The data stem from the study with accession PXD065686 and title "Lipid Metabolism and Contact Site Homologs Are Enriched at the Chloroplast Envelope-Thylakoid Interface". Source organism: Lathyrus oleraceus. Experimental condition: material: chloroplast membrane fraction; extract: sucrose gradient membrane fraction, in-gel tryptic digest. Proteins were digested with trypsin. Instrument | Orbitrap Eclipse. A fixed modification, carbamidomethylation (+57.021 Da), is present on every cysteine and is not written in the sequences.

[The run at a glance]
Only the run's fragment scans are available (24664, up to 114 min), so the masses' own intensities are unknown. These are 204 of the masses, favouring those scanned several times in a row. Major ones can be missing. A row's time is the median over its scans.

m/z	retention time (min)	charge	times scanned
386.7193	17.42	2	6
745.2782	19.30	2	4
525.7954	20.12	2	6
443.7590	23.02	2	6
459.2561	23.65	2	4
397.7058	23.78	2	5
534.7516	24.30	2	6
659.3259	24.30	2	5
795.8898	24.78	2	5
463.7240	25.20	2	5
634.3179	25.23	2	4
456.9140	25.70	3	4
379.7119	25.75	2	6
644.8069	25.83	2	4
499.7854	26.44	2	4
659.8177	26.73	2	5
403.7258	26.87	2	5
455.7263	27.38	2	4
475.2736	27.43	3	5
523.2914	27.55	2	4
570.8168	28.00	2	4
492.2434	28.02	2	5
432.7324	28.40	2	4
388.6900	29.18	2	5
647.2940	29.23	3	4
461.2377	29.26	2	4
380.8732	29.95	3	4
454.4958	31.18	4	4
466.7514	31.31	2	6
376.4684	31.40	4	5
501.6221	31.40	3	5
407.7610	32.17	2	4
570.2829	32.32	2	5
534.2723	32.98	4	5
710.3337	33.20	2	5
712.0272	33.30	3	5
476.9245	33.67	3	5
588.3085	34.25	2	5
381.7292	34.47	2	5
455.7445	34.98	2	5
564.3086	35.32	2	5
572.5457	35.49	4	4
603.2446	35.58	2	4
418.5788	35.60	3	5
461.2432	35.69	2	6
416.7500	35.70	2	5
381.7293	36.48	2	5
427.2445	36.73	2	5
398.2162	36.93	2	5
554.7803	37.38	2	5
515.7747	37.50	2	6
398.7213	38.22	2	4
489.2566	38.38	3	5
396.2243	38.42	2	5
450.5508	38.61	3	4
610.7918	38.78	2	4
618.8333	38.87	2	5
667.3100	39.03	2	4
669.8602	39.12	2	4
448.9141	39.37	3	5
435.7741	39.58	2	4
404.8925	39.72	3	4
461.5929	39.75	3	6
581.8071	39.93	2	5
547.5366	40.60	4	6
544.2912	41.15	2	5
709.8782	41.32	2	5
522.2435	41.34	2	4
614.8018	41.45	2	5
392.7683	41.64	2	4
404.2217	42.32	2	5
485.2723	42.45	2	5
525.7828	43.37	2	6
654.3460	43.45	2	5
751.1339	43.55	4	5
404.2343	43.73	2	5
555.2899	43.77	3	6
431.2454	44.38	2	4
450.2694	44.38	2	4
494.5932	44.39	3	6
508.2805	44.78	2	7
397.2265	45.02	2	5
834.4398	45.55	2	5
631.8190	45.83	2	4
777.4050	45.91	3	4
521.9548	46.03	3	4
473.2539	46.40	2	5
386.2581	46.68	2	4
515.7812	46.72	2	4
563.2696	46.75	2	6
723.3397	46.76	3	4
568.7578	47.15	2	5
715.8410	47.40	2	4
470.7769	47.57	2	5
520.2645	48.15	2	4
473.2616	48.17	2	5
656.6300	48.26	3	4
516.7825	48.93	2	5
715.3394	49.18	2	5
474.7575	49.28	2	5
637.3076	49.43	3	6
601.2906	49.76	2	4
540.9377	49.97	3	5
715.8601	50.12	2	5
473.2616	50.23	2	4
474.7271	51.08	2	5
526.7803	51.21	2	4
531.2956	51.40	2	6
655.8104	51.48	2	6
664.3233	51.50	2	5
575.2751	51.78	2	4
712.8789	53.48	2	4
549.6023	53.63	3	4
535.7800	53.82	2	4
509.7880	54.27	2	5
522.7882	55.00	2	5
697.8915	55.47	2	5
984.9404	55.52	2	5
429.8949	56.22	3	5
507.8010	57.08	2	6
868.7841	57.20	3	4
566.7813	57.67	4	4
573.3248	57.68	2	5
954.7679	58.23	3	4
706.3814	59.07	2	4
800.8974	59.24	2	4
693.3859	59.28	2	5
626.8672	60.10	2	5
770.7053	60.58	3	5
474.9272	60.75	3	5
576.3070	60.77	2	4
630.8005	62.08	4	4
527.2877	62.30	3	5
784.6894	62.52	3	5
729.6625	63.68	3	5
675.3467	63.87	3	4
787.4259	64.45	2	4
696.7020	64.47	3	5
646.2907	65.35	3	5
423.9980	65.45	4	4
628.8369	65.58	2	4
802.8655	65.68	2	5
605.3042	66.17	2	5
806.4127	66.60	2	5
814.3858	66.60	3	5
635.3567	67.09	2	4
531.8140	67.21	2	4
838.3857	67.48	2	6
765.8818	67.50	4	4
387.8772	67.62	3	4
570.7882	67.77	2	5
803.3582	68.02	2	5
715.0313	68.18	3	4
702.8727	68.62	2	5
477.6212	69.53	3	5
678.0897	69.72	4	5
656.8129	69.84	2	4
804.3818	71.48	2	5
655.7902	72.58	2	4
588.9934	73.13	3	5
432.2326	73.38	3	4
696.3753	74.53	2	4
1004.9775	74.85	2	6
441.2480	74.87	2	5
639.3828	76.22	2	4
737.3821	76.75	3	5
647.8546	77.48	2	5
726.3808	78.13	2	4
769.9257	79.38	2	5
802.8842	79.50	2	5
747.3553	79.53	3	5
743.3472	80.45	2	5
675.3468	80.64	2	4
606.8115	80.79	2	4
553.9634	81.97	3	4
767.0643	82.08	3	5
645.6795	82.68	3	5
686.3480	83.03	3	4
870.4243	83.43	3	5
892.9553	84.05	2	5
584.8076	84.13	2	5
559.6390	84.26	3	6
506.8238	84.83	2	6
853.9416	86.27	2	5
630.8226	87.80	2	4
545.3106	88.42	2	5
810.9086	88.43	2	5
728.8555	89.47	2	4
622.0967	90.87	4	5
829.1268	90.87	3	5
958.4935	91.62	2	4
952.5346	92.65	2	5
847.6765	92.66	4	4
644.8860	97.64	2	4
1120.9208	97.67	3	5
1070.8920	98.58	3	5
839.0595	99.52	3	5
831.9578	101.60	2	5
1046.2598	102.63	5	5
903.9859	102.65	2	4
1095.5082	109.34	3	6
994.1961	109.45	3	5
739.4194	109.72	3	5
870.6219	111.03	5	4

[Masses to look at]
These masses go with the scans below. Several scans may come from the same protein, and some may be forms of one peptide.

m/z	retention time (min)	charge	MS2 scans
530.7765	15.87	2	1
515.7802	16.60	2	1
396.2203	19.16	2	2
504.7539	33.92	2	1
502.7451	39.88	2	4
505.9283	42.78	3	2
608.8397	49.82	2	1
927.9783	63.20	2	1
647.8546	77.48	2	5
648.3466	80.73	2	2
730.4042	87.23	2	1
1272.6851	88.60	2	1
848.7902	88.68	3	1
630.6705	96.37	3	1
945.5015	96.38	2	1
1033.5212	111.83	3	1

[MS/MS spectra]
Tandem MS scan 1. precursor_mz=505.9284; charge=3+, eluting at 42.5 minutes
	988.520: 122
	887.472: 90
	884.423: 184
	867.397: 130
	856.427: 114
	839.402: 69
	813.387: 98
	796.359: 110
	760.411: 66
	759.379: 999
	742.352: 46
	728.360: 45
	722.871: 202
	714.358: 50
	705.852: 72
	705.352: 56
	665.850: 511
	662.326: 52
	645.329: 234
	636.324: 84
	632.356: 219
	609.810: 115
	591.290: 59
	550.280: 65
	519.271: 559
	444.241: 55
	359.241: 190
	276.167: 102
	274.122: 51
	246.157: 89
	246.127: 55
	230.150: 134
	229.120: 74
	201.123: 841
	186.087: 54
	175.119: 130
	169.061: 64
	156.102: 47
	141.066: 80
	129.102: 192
Matched peaks:
  175.119 y1
  246.157 y2
  359.241 y3
  519.271 y4
  632.356 y5
  760.411 y7
  665.850 y12^2+
  722.871 y13^2+
  186.087 b2
  813.387 b8
  884.423 b9
  714.358 y13-NH3^2+
  169.061 b2-NH3
  796.359 b8-NH3
  867.397 b9-NH3
  662.326 b13-H2O^2+
  856.427 a9
  246.127 internal-LC-CO
  274.122 internal-LC
Proposed peptides:
#1 ANGLRDEGALCLAR 0.99
Probable second peptide in the scan: DIATETKPAWETR (3+), giving b2 229.120, y2 276.167, y4 591.290, y6 759.379, y7 887.472, y8 988.520

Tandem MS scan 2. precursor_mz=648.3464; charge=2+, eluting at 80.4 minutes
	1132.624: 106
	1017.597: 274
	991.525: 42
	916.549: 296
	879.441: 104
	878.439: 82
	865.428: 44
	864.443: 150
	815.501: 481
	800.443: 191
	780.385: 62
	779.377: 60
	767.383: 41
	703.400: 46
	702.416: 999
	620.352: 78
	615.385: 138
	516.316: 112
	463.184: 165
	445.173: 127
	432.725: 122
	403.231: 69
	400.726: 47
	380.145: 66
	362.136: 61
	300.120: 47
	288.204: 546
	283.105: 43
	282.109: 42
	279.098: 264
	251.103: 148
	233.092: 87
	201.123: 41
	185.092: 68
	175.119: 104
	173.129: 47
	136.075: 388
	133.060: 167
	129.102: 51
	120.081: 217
Matched peaks:
  175.119 y1
  288.204 y2
  403.231 y3
  516.316 y4
  615.385 y5
  702.416 y6
  815.501 y7
  916.549 y8
  1017.597 y9
  1132.624 y10
  279.098 b2
  380.145 b3
  780.385 b7
  362.136 b3-H2O
  463.184 b4-H2O
  251.103 a2
  173.129 internal-IS-CO
  201.123 internal-IS
  136.075 Imm-Y
Proposed peptides:
#1 YN(deam)TTISVLDLR 0.99

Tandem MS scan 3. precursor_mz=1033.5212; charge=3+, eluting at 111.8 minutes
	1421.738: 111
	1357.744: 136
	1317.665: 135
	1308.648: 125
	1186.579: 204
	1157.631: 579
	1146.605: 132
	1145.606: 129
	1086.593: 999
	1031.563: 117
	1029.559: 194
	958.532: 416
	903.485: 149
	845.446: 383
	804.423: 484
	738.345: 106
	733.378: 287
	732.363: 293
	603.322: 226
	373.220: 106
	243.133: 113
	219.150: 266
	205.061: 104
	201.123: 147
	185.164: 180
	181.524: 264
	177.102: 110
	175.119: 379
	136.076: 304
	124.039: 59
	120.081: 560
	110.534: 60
Matched peaks:
  175.119 y1
  603.322 y5
  732.363 y6
  845.446 y7
  958.532 y8
  1029.559 y9
  1086.593 y10
  1157.631 y11
  1357.744 y13
  1186.579 b10
  185.164 a2
  201.123 internal-SL
  243.133 internal-LE
  120.081 Imm-F
  136.076 Imm-Y
Proposed peptides:
#1 VLELNNNM(ox)IEYSGFTSLAGALLENNSIR 0.90

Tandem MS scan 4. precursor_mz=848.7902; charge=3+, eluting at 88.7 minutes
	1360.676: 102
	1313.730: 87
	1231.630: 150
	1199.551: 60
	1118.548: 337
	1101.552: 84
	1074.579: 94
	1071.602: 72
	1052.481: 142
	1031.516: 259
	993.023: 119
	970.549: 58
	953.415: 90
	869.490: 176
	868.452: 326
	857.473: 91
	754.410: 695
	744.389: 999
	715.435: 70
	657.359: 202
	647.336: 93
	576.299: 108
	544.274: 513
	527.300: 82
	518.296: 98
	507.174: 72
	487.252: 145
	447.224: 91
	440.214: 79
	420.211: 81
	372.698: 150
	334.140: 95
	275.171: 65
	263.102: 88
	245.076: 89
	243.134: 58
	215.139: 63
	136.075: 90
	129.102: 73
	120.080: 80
Matched peaks:
  275.171 y3
  487.252 y5
  544.274 y6
  754.410 y8
  868.452 y9
  1031.516 y10
  1118.548 y11
  1231.630 y12
  1360.676 y13
  657.359 b6
  970.549 b9
  1071.602 b10
  1313.730 b12
  129.102 y1-H2O
  527.300 b10-H2O^2+
  215.139 internal-IT
  243.134 internal-LE
  136.075 Imm-Y
Proposed peptides:
#1 VLKDNSVITTLELSYNPIGPDGAK 0.98
Probable second peptide in the scan: FDAILPPGTGAIM(ox)AVGSSQPTVVATK (3+), giving b2 263.102, b3 334.140, b4 447.224, y7 715.435, y11 1074.579

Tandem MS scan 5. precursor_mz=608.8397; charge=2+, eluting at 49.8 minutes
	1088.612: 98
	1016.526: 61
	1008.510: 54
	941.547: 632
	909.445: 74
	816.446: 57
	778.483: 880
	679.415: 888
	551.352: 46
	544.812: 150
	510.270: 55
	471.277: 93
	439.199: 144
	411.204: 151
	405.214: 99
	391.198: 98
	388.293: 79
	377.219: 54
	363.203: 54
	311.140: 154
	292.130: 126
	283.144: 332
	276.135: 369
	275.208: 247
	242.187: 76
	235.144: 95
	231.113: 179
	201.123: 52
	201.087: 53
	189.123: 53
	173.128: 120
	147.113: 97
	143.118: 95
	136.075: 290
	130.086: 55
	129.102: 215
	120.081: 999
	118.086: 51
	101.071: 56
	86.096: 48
Matched peaks:
  147.113 y1
  275.208 y2
  388.293 y3
  551.352 y4
  679.415 y6
  778.483 y7
  941.547 y8
  471.277 y8^2+
  1088.612 y9
  544.812 y9^2+
  276.135 b3
  439.199 b4
  129.102 y1-H2O
  130.086 y1-NH3
  101.071 a2
  411.204 a4
  242.187 internal-IK
  283.144 internal-FY-CO
  292.130 internal-AGY
  311.140 internal-FY
  391.198 internal-YVAG
  405.214 internal-AGYI
  86.096 Imm-L/I
  120.081 Imm-F
  136.075 Imm-Y
Proposed peptides:
#1 GAFYVAGYIKK 0.99

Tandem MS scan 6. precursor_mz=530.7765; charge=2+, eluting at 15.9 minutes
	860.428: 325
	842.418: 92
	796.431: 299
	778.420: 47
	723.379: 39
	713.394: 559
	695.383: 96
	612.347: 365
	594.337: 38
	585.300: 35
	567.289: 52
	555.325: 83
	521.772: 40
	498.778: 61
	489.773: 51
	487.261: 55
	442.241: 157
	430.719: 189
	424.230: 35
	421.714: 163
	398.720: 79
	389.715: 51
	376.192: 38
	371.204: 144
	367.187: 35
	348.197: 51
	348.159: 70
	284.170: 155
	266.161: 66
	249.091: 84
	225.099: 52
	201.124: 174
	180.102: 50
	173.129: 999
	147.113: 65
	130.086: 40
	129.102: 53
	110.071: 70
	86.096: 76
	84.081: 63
Matched peaks:
  147.113 y1
  284.170 y2
  371.204 y3
  442.241 y4
  555.325 y5
  612.347 y6
  713.394 y7
  860.428 y8
  430.719 y8^2+
  487.261 y9^2+
  201.124 b2
  348.159 b3
  129.102 y1-H2O
  130.086 y1-NH3
  266.161 y2-H2O
  424.230 y4-H2O
  594.337 y6-H2O
  695.383 y7-H2O
  348.197 y7-H2O^2+
  796.431 y8-CH4SO
  842.418 y8-H2O
  398.720 y8-CH4SO^2+
  421.714 y8-H2O^2+
  173.129 a2
  498.778 precursor-CH4SO^2+
  521.772 precursor-H2O^2+
  225.099 internal-SH
  249.091 internal-M(ox)T
  84.081 Imm-K-NH3
  86.096 Imm-L/I
  110.071 Imm-H
Proposed peptides:
#1 SLM(ox)TGLASHK 0.99

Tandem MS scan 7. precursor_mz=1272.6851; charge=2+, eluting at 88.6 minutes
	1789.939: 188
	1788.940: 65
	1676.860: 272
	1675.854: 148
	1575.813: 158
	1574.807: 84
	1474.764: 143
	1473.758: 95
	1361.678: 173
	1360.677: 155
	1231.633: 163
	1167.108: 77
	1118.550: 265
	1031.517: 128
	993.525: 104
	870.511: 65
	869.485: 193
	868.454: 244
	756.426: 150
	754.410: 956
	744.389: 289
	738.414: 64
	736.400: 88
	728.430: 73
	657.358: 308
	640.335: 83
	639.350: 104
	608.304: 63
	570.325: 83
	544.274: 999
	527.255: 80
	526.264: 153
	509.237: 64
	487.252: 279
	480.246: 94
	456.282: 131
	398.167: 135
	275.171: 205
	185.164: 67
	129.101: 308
The same neutral mass as scan 4, at another charge and at about the same time. Recurring here: that scan's y5, y6, y8, y9, y10, y11, y12 and y13.
Matched peaks:
  275.171 y3
  487.252 y5
  544.274 y6
  754.410 y8
  868.454 y9
  1031.517 y10
  1118.550 y11
  1231.633 y12
  1360.677 y13
  1473.758 y14
  1574.807 y15
  1675.854 y16
  1788.940 y17
  456.282 b4
  570.325 b5
  657.358 b6
  756.426 b7
  129.101 y1-H2O
  526.264 y6-H2O
  736.400 y8-H2O
  639.350 b6-H2O
  640.335 b6-NH3
  738.414 b7-H2O
  185.164 a2
  728.430 a7
  480.246 internal-PIGPD
  1361.678 y13 M+1
  1474.764 y14 M+1
  1575.813 y15 M+1
  1676.860 y16 M+1
Proposed peptides:
#1 VLKDNSVITTLELSYNPIGPDGAK 0.99

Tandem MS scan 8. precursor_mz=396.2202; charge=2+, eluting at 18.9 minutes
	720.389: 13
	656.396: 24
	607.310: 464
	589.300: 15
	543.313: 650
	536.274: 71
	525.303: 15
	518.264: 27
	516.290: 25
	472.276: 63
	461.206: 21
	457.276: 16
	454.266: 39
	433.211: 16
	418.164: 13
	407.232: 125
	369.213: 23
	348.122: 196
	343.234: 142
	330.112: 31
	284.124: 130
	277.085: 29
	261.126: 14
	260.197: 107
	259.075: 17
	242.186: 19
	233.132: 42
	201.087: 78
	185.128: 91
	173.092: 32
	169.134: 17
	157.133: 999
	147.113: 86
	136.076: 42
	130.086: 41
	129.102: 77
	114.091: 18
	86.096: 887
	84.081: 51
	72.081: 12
Matched peaks:
  147.113 y1
  260.197 y2
  407.232 y3
  536.274 y4
  607.310 y5
  720.389 y6
  185.128 b2
  129.102 y1-H2O
  130.086 y1-NH3
  242.186 y2-H2O
  343.234 y3-CH4SO
  472.276 y4-CH4SO
  518.264 y4-H2O
  543.313 y5-CH4SO
  589.300 y5-H2O
  656.396 y6-CH4SO
  157.133 a2
  173.092 internal-AE-CO
  201.087 internal-AE
  233.132 internal-M(ox)L-CO
  259.075 internal-EM(ox)-H2O
  261.126 internal-M(ox)L
  277.085 internal-EM(ox)
  330.112 internal-AEM(ox)-H2O
  348.122 internal-AEM(ox)
  461.206 internal-IAEM(ox)
  84.081 Imm-K-NH3
  86.096 Imm-L/I
Proposed peptides:
#1 AIAEM(ox)LK 0.99

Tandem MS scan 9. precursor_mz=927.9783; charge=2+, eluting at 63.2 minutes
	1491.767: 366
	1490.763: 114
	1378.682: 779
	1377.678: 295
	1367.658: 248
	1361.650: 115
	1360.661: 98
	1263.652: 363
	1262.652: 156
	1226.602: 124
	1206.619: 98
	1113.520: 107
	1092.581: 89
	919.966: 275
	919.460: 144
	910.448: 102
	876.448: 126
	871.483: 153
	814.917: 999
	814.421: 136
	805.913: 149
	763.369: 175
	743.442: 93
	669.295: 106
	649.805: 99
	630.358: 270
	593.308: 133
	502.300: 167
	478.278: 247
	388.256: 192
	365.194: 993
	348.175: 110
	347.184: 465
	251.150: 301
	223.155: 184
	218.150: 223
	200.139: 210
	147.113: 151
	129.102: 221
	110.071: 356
Matched peaks:
  147.113 y1
  218.150 y2
  388.256 y4
  502.300 y5
  630.358 y7
  743.442 y8
  1262.652 y14
  1377.678 y15
  1490.763 y16
  814.421 y17^2+
  365.194 b3
  478.278 b4
  593.308 b5
  129.102 y1-H2O
  1360.661 y15-NH3
  347.184 b3-H2O
  200.139 a2
  919.460 precursor-NH3^2+
  223.155 internal-IH-CO
  251.150 internal-IH
  110.071 Imm-H
  919.966 precursor-NH3^2+ M+1
Proposed peptides:
#1 NIHLN(deam)GNYGGALGANGLAK 0.95

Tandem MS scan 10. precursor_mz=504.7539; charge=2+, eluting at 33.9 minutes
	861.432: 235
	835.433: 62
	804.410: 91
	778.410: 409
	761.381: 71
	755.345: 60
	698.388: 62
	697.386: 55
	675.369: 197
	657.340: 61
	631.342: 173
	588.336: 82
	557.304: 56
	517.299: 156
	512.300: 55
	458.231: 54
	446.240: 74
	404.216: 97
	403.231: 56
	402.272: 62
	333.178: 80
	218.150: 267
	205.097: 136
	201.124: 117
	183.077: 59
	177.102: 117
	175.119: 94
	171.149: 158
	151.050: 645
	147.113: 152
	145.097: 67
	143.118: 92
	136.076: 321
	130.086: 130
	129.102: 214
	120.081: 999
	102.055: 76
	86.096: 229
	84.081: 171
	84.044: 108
Matched peaks:
  147.113 y1
  218.150 y2
  333.178 y3
  404.216 y4
  517.299 y5
  588.336 y6
  675.369 y7
  804.410 y8
  861.432 y9
  205.097 b2
  129.102 y1-H2O
  130.086 y1-NH3
  201.124 y2-NH3
  177.102 a2
  84.081 Imm-K-NH3
  86.096 Imm-L/I
  120.081 Imm-F
Proposed peptides:
#1 FGQ(deam)SALADAK 0.99

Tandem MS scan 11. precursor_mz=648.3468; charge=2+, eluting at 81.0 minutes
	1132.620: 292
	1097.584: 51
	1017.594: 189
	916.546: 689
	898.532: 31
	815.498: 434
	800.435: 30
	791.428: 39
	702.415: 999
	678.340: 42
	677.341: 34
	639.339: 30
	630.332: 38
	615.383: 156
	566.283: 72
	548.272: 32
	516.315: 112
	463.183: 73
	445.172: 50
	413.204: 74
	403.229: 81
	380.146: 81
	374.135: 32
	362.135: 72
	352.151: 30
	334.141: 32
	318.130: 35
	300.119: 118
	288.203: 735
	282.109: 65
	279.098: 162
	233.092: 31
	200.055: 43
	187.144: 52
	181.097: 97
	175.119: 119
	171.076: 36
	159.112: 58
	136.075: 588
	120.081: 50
The same precursor as scan 2. Recurring here: that scan's y3, y4, y5, y6, y7, y8, y9 and y10.
Matched peaks:
  175.119 y1
  288.203 y2
  403.229 y3
  516.315 y4
  615.383 y5
  702.415 y6
  815.498 y7
  916.546 y8
  1017.594 y9
  1132.620 y10
  279.098 b2
  380.146 b3
  898.532 y8-H2O
  362.135 b3-H2O
  463.183 b4-H2O
  352.151 a3
  639.339 precursor-H2O^2+
  300.119 internal-N(deam)TT-H2O
  318.130 internal-N(deam)TT
  136.075 Imm-Y
Proposed peptides:
#1 YN(deam)TTISVLDLR 0.99

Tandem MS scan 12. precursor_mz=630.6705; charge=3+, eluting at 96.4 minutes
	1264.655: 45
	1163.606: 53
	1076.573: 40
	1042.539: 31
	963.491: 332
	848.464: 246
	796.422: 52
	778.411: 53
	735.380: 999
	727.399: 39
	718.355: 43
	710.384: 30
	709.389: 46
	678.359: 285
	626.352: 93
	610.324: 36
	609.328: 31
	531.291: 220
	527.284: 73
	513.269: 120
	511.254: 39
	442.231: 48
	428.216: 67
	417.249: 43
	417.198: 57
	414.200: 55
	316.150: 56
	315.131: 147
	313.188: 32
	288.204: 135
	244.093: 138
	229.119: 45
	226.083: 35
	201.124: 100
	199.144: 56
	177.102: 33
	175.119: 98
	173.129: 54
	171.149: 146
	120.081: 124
Matched peaks:
  175.119 y1
  288.204 y2
  417.249 y3
  531.291 y4
  678.359 y5
  735.380 y6
  848.464 y7
  963.491 y8
  1076.573 y9
  1163.606 y10
  1264.655 y11
  199.144 b2
  313.188 b3
  442.231 b4
  513.269 b5
  626.352 b6
  727.399 b7
  1042.539 b10
  718.355 y6-NH3
  609.328 b6-NH3
  709.389 b7-H2O
  796.422 b8-H2O
  171.149 a2
  173.129 internal-SL-CO
  201.124 internal-SL
  226.083 internal-NE-H2O
  229.119 internal-LD
  244.093 internal-NE
  315.131 internal-NEA
  316.150 internal-SLD
  414.200 internal-VNEA
  417.198 internal-TSLD
  428.216 internal-NEAL
  120.081 Imm-F
Proposed peptides:
#1 VVNEALTSLDLGFNEIR 0.99

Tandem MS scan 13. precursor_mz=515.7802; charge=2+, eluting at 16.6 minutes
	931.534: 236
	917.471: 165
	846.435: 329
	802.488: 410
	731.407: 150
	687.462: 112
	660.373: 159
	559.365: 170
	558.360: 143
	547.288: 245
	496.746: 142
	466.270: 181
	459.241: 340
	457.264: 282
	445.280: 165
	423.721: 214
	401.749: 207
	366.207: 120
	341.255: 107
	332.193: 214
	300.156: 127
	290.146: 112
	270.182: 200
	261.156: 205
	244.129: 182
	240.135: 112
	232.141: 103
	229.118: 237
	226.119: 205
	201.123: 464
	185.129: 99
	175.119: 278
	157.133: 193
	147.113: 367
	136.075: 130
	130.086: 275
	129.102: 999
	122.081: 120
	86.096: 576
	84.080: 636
Matched peaks:
  175.119 y1
  290.146 y2
  547.288 y4
  660.373 y5
  731.407 y6
  366.207 y6^2+
  846.435 y7
  423.721 y7^2+
  917.471 y8
  459.241 y8^2+
  185.129 b2
  300.156 b3
  466.270 b5-H2O
  157.133 a2
  84.080 Imm-K-NH3
  86.096 Imm-L/I
Proposed peptides:
#1 IADALKEN(deam)R 0.99

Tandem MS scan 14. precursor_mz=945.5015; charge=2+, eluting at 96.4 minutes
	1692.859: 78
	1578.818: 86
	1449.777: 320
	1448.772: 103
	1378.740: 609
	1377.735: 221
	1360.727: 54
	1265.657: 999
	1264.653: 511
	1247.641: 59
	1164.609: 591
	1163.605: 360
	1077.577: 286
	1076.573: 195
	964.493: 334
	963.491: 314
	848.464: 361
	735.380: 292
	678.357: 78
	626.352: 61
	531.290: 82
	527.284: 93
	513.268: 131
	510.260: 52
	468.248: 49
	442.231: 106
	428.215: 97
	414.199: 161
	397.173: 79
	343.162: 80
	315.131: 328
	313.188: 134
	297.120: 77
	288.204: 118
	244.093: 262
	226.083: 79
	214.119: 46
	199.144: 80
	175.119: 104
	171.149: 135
Same neutral mass as scan 12, at another charge and at about the same time. Recurring here: that scan's y4, y5, y6, y7, y8, y9, y10 and y11.
Matched peaks:
  175.119 y1
  288.204 y2
  531.290 y4
  678.357 y5
  735.380 y6
  848.464 y7
  963.491 y8
  1076.573 y9
  1163.605 y10
  1264.653 y11
  1377.735 y12
  1448.772 y13
  199.144 b2
  313.188 b3
  442.231 b4
  513.268 b5
  626.352 b6
  171.149 a2
  214.119 internal-VN
  226.083 internal-NE-H2O
  244.093 internal-NE
  297.120 internal-NEA-H2O
  315.131 internal-NEA
  343.162 internal-VNE
  414.199 internal-VNEA
  428.215 internal-NEAL
  964.493 y8 M+1
Proposed peptides:
#1 VVNEALTSLDLGFNEIR 0.99

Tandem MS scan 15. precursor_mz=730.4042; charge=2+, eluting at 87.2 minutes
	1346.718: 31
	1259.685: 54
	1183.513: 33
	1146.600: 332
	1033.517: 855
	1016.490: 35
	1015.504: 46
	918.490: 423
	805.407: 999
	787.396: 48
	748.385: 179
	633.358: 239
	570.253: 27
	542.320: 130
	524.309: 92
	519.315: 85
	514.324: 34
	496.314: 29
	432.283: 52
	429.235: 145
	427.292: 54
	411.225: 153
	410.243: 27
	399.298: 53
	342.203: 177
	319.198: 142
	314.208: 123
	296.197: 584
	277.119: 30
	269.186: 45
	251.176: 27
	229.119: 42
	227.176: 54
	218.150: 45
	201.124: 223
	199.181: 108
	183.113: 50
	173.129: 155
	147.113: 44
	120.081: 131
Matched peaks:
  147.113 y1
  218.150 y2
  319.198 y3
  432.283 y4
  519.315 y5
  633.358 y6
  748.385 y7
  805.407 y8
  918.490 y9
  1033.517 y10
  1146.600 y11
  1259.685 y12
  1346.718 y13
  201.124 b2
  314.208 b3
  427.292 b4
  542.320 b5
  787.396 y8-H2O
  1015.504 y10-H2O
  1016.490 y10-NH3
  183.113 b2-H2O
  296.197 b3-H2O
  524.309 b5-H2O
  173.129 a2
  399.298 a4
  514.324 a5
  199.181 internal-LL-CO
  227.176 internal-LL
  229.119 internal-LD
  342.203 internal-LLD
  429.235 internal-SLLD
Proposed peptides:
#1 LSLLDIGN(deam)NSLTAK 0.95

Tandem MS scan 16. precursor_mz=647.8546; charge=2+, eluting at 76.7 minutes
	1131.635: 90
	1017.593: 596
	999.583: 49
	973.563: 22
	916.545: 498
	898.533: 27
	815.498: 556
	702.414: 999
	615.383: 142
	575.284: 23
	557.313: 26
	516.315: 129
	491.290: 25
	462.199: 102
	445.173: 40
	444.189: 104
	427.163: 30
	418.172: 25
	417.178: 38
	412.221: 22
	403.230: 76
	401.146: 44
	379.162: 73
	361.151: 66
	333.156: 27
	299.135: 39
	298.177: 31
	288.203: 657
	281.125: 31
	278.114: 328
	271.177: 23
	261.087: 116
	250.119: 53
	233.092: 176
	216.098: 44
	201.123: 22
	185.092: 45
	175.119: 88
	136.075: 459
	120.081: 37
Relative to scan 2, the neutral mass is about 0.98 Da lighter. The peaks in common include that scan's y2, y3, y4, y5, y6, y7, y8 and y9. Shifted by that mass: that scan's b2 to 278.114, b3 to 379.162, y10 to 1131.635.
Matched peaks:
  175.119 y1
  288.203 y2
  403.230 y3
  516.315 y4
  615.383 y5
  702.414 y6
  815.498 y7
  916.545 y8
  1017.593 y9
  1131.635 y10
  278.114 b2
  379.162 b3
  271.177 y2-NH3
  898.533 y8-H2O
  999.583 y9-H2O
  557.313 y10-H2O^2+
  261.087 b2-NH3
  361.151 b3-H2O
  462.199 b4-H2O
  575.284 b5-H2O
  250.119 a2
  201.123 internal-IS
  216.098 internal-NT
  136.075 Imm-Y
Proposed peptides:
#1 YNTTISVLDLR 0.99

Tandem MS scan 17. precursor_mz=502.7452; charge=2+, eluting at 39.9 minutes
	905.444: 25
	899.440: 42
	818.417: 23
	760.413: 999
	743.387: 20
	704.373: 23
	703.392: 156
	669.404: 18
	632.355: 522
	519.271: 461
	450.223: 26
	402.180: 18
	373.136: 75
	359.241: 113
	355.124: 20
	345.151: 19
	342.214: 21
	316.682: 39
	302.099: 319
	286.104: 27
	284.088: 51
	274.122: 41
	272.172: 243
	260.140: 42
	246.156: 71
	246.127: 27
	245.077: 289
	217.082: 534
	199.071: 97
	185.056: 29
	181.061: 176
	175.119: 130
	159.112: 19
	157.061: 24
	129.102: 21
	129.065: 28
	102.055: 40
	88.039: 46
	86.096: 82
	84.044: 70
Against scan 1, the neutral mass is about 511.29 Da lighter. The peaks in common include scan 1's y1, y2, y3, y4, y5 and y7. Shifted by that mass: scan 1's b8 to 302.099 (b3 here), b9 to 373.136 (b4 here).
Matched peaks:
  175.119 y1
  246.156 y2
  359.241 y3
  519.271 y4
  260.140 y4^2+
  632.355 y5
  316.682 y5^2+
  703.392 y6
  760.413 y7
  245.077 b2
  302.099 b3
  373.136 b4
  342.214 y3-NH3
  743.387 y7-NH3
  284.088 b3-H2O
  355.124 b4-H2O
  88.039 a1
  217.082 a2
  129.065 internal-GA
  246.127 internal-LC-CO
  274.122 internal-LC
  402.180 internal-GALC
  84.044 Imm-E-H2O
  86.096 Imm-L/I
  102.055 Imm-E
Proposed peptides:
#1 DEGALCLAR 0.99

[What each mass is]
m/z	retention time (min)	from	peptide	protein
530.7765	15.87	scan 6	SLM(ox)TGLASHK	Protein NLRC3 (A0A9D4YDX6)
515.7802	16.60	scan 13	IADALKEN(deam)R	Protein NLRC3 (A0A9D4YDX6)
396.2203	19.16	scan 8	AIAEM(ox)LK	Protein NLRC3 (A0A9D4YDX6)
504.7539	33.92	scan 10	FGQ(deam)SALADAK	Protein NLRC3 (A0A9D4YDX6)
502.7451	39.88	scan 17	DEGALCLAR	Protein NLRC3 (A0A9D4YDX6)
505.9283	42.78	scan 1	ANGLRDEGALCLAR	Protein NLRC3 (A0A9D4YDX6)
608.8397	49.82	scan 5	GAFYVAGYIKK	Protein NLRC3 (A0A9D4YDX6)
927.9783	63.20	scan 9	NIHLN(deam)GNYGGALGANGLAK	Protein NLRC3 (A0A9D4YDX6)
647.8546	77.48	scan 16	YNTTISVLDLR	Protein NLRC3 (A0A9D4YDX6)
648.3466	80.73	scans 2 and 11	YN(deam)TTISVLDLR	Protein NLRC3 (A0A9D4YDX6)
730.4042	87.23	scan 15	LSLLDIGN(deam)NSLTAK	Protein NLRC3 (A0A9D4YDX6)
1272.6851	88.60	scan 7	VLKDNSVITTLELSYNPIGPDGAK	Protein NLRC3 (A0A9D4YDX6)
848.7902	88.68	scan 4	VLKDNSVITTLELSYNPIGPDGAK	Protein NLRC3 (A0A9D4YDX6)
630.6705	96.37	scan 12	VVNEALTSLDLGFNEIR	Protein NLRC3 (A0A9D4YDX6)
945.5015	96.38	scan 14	VVNEALTSLDLGFNEIR	Protein NLRC3 (A0A9D4YDX6)
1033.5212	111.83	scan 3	VLELNNNM(ox)IEYSGFTSLAGALLENNSIR	Protein NLRC3 (A0A9D4YDX6)

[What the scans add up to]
- Scans 1, 2, 3, 4, 5, 6, 7, 8, 9, 10, 11, 12, 13, 14, 15, 16 and 17: 13 peptides of Protein NLRC3 (KIW84_023345, A0A9D4YDX6). These scans cover residues 277-283, 290-336, 361-370, 373-397, 419-427, 450-473, 509-533, 537-553 and 585-594 of its 609 residues.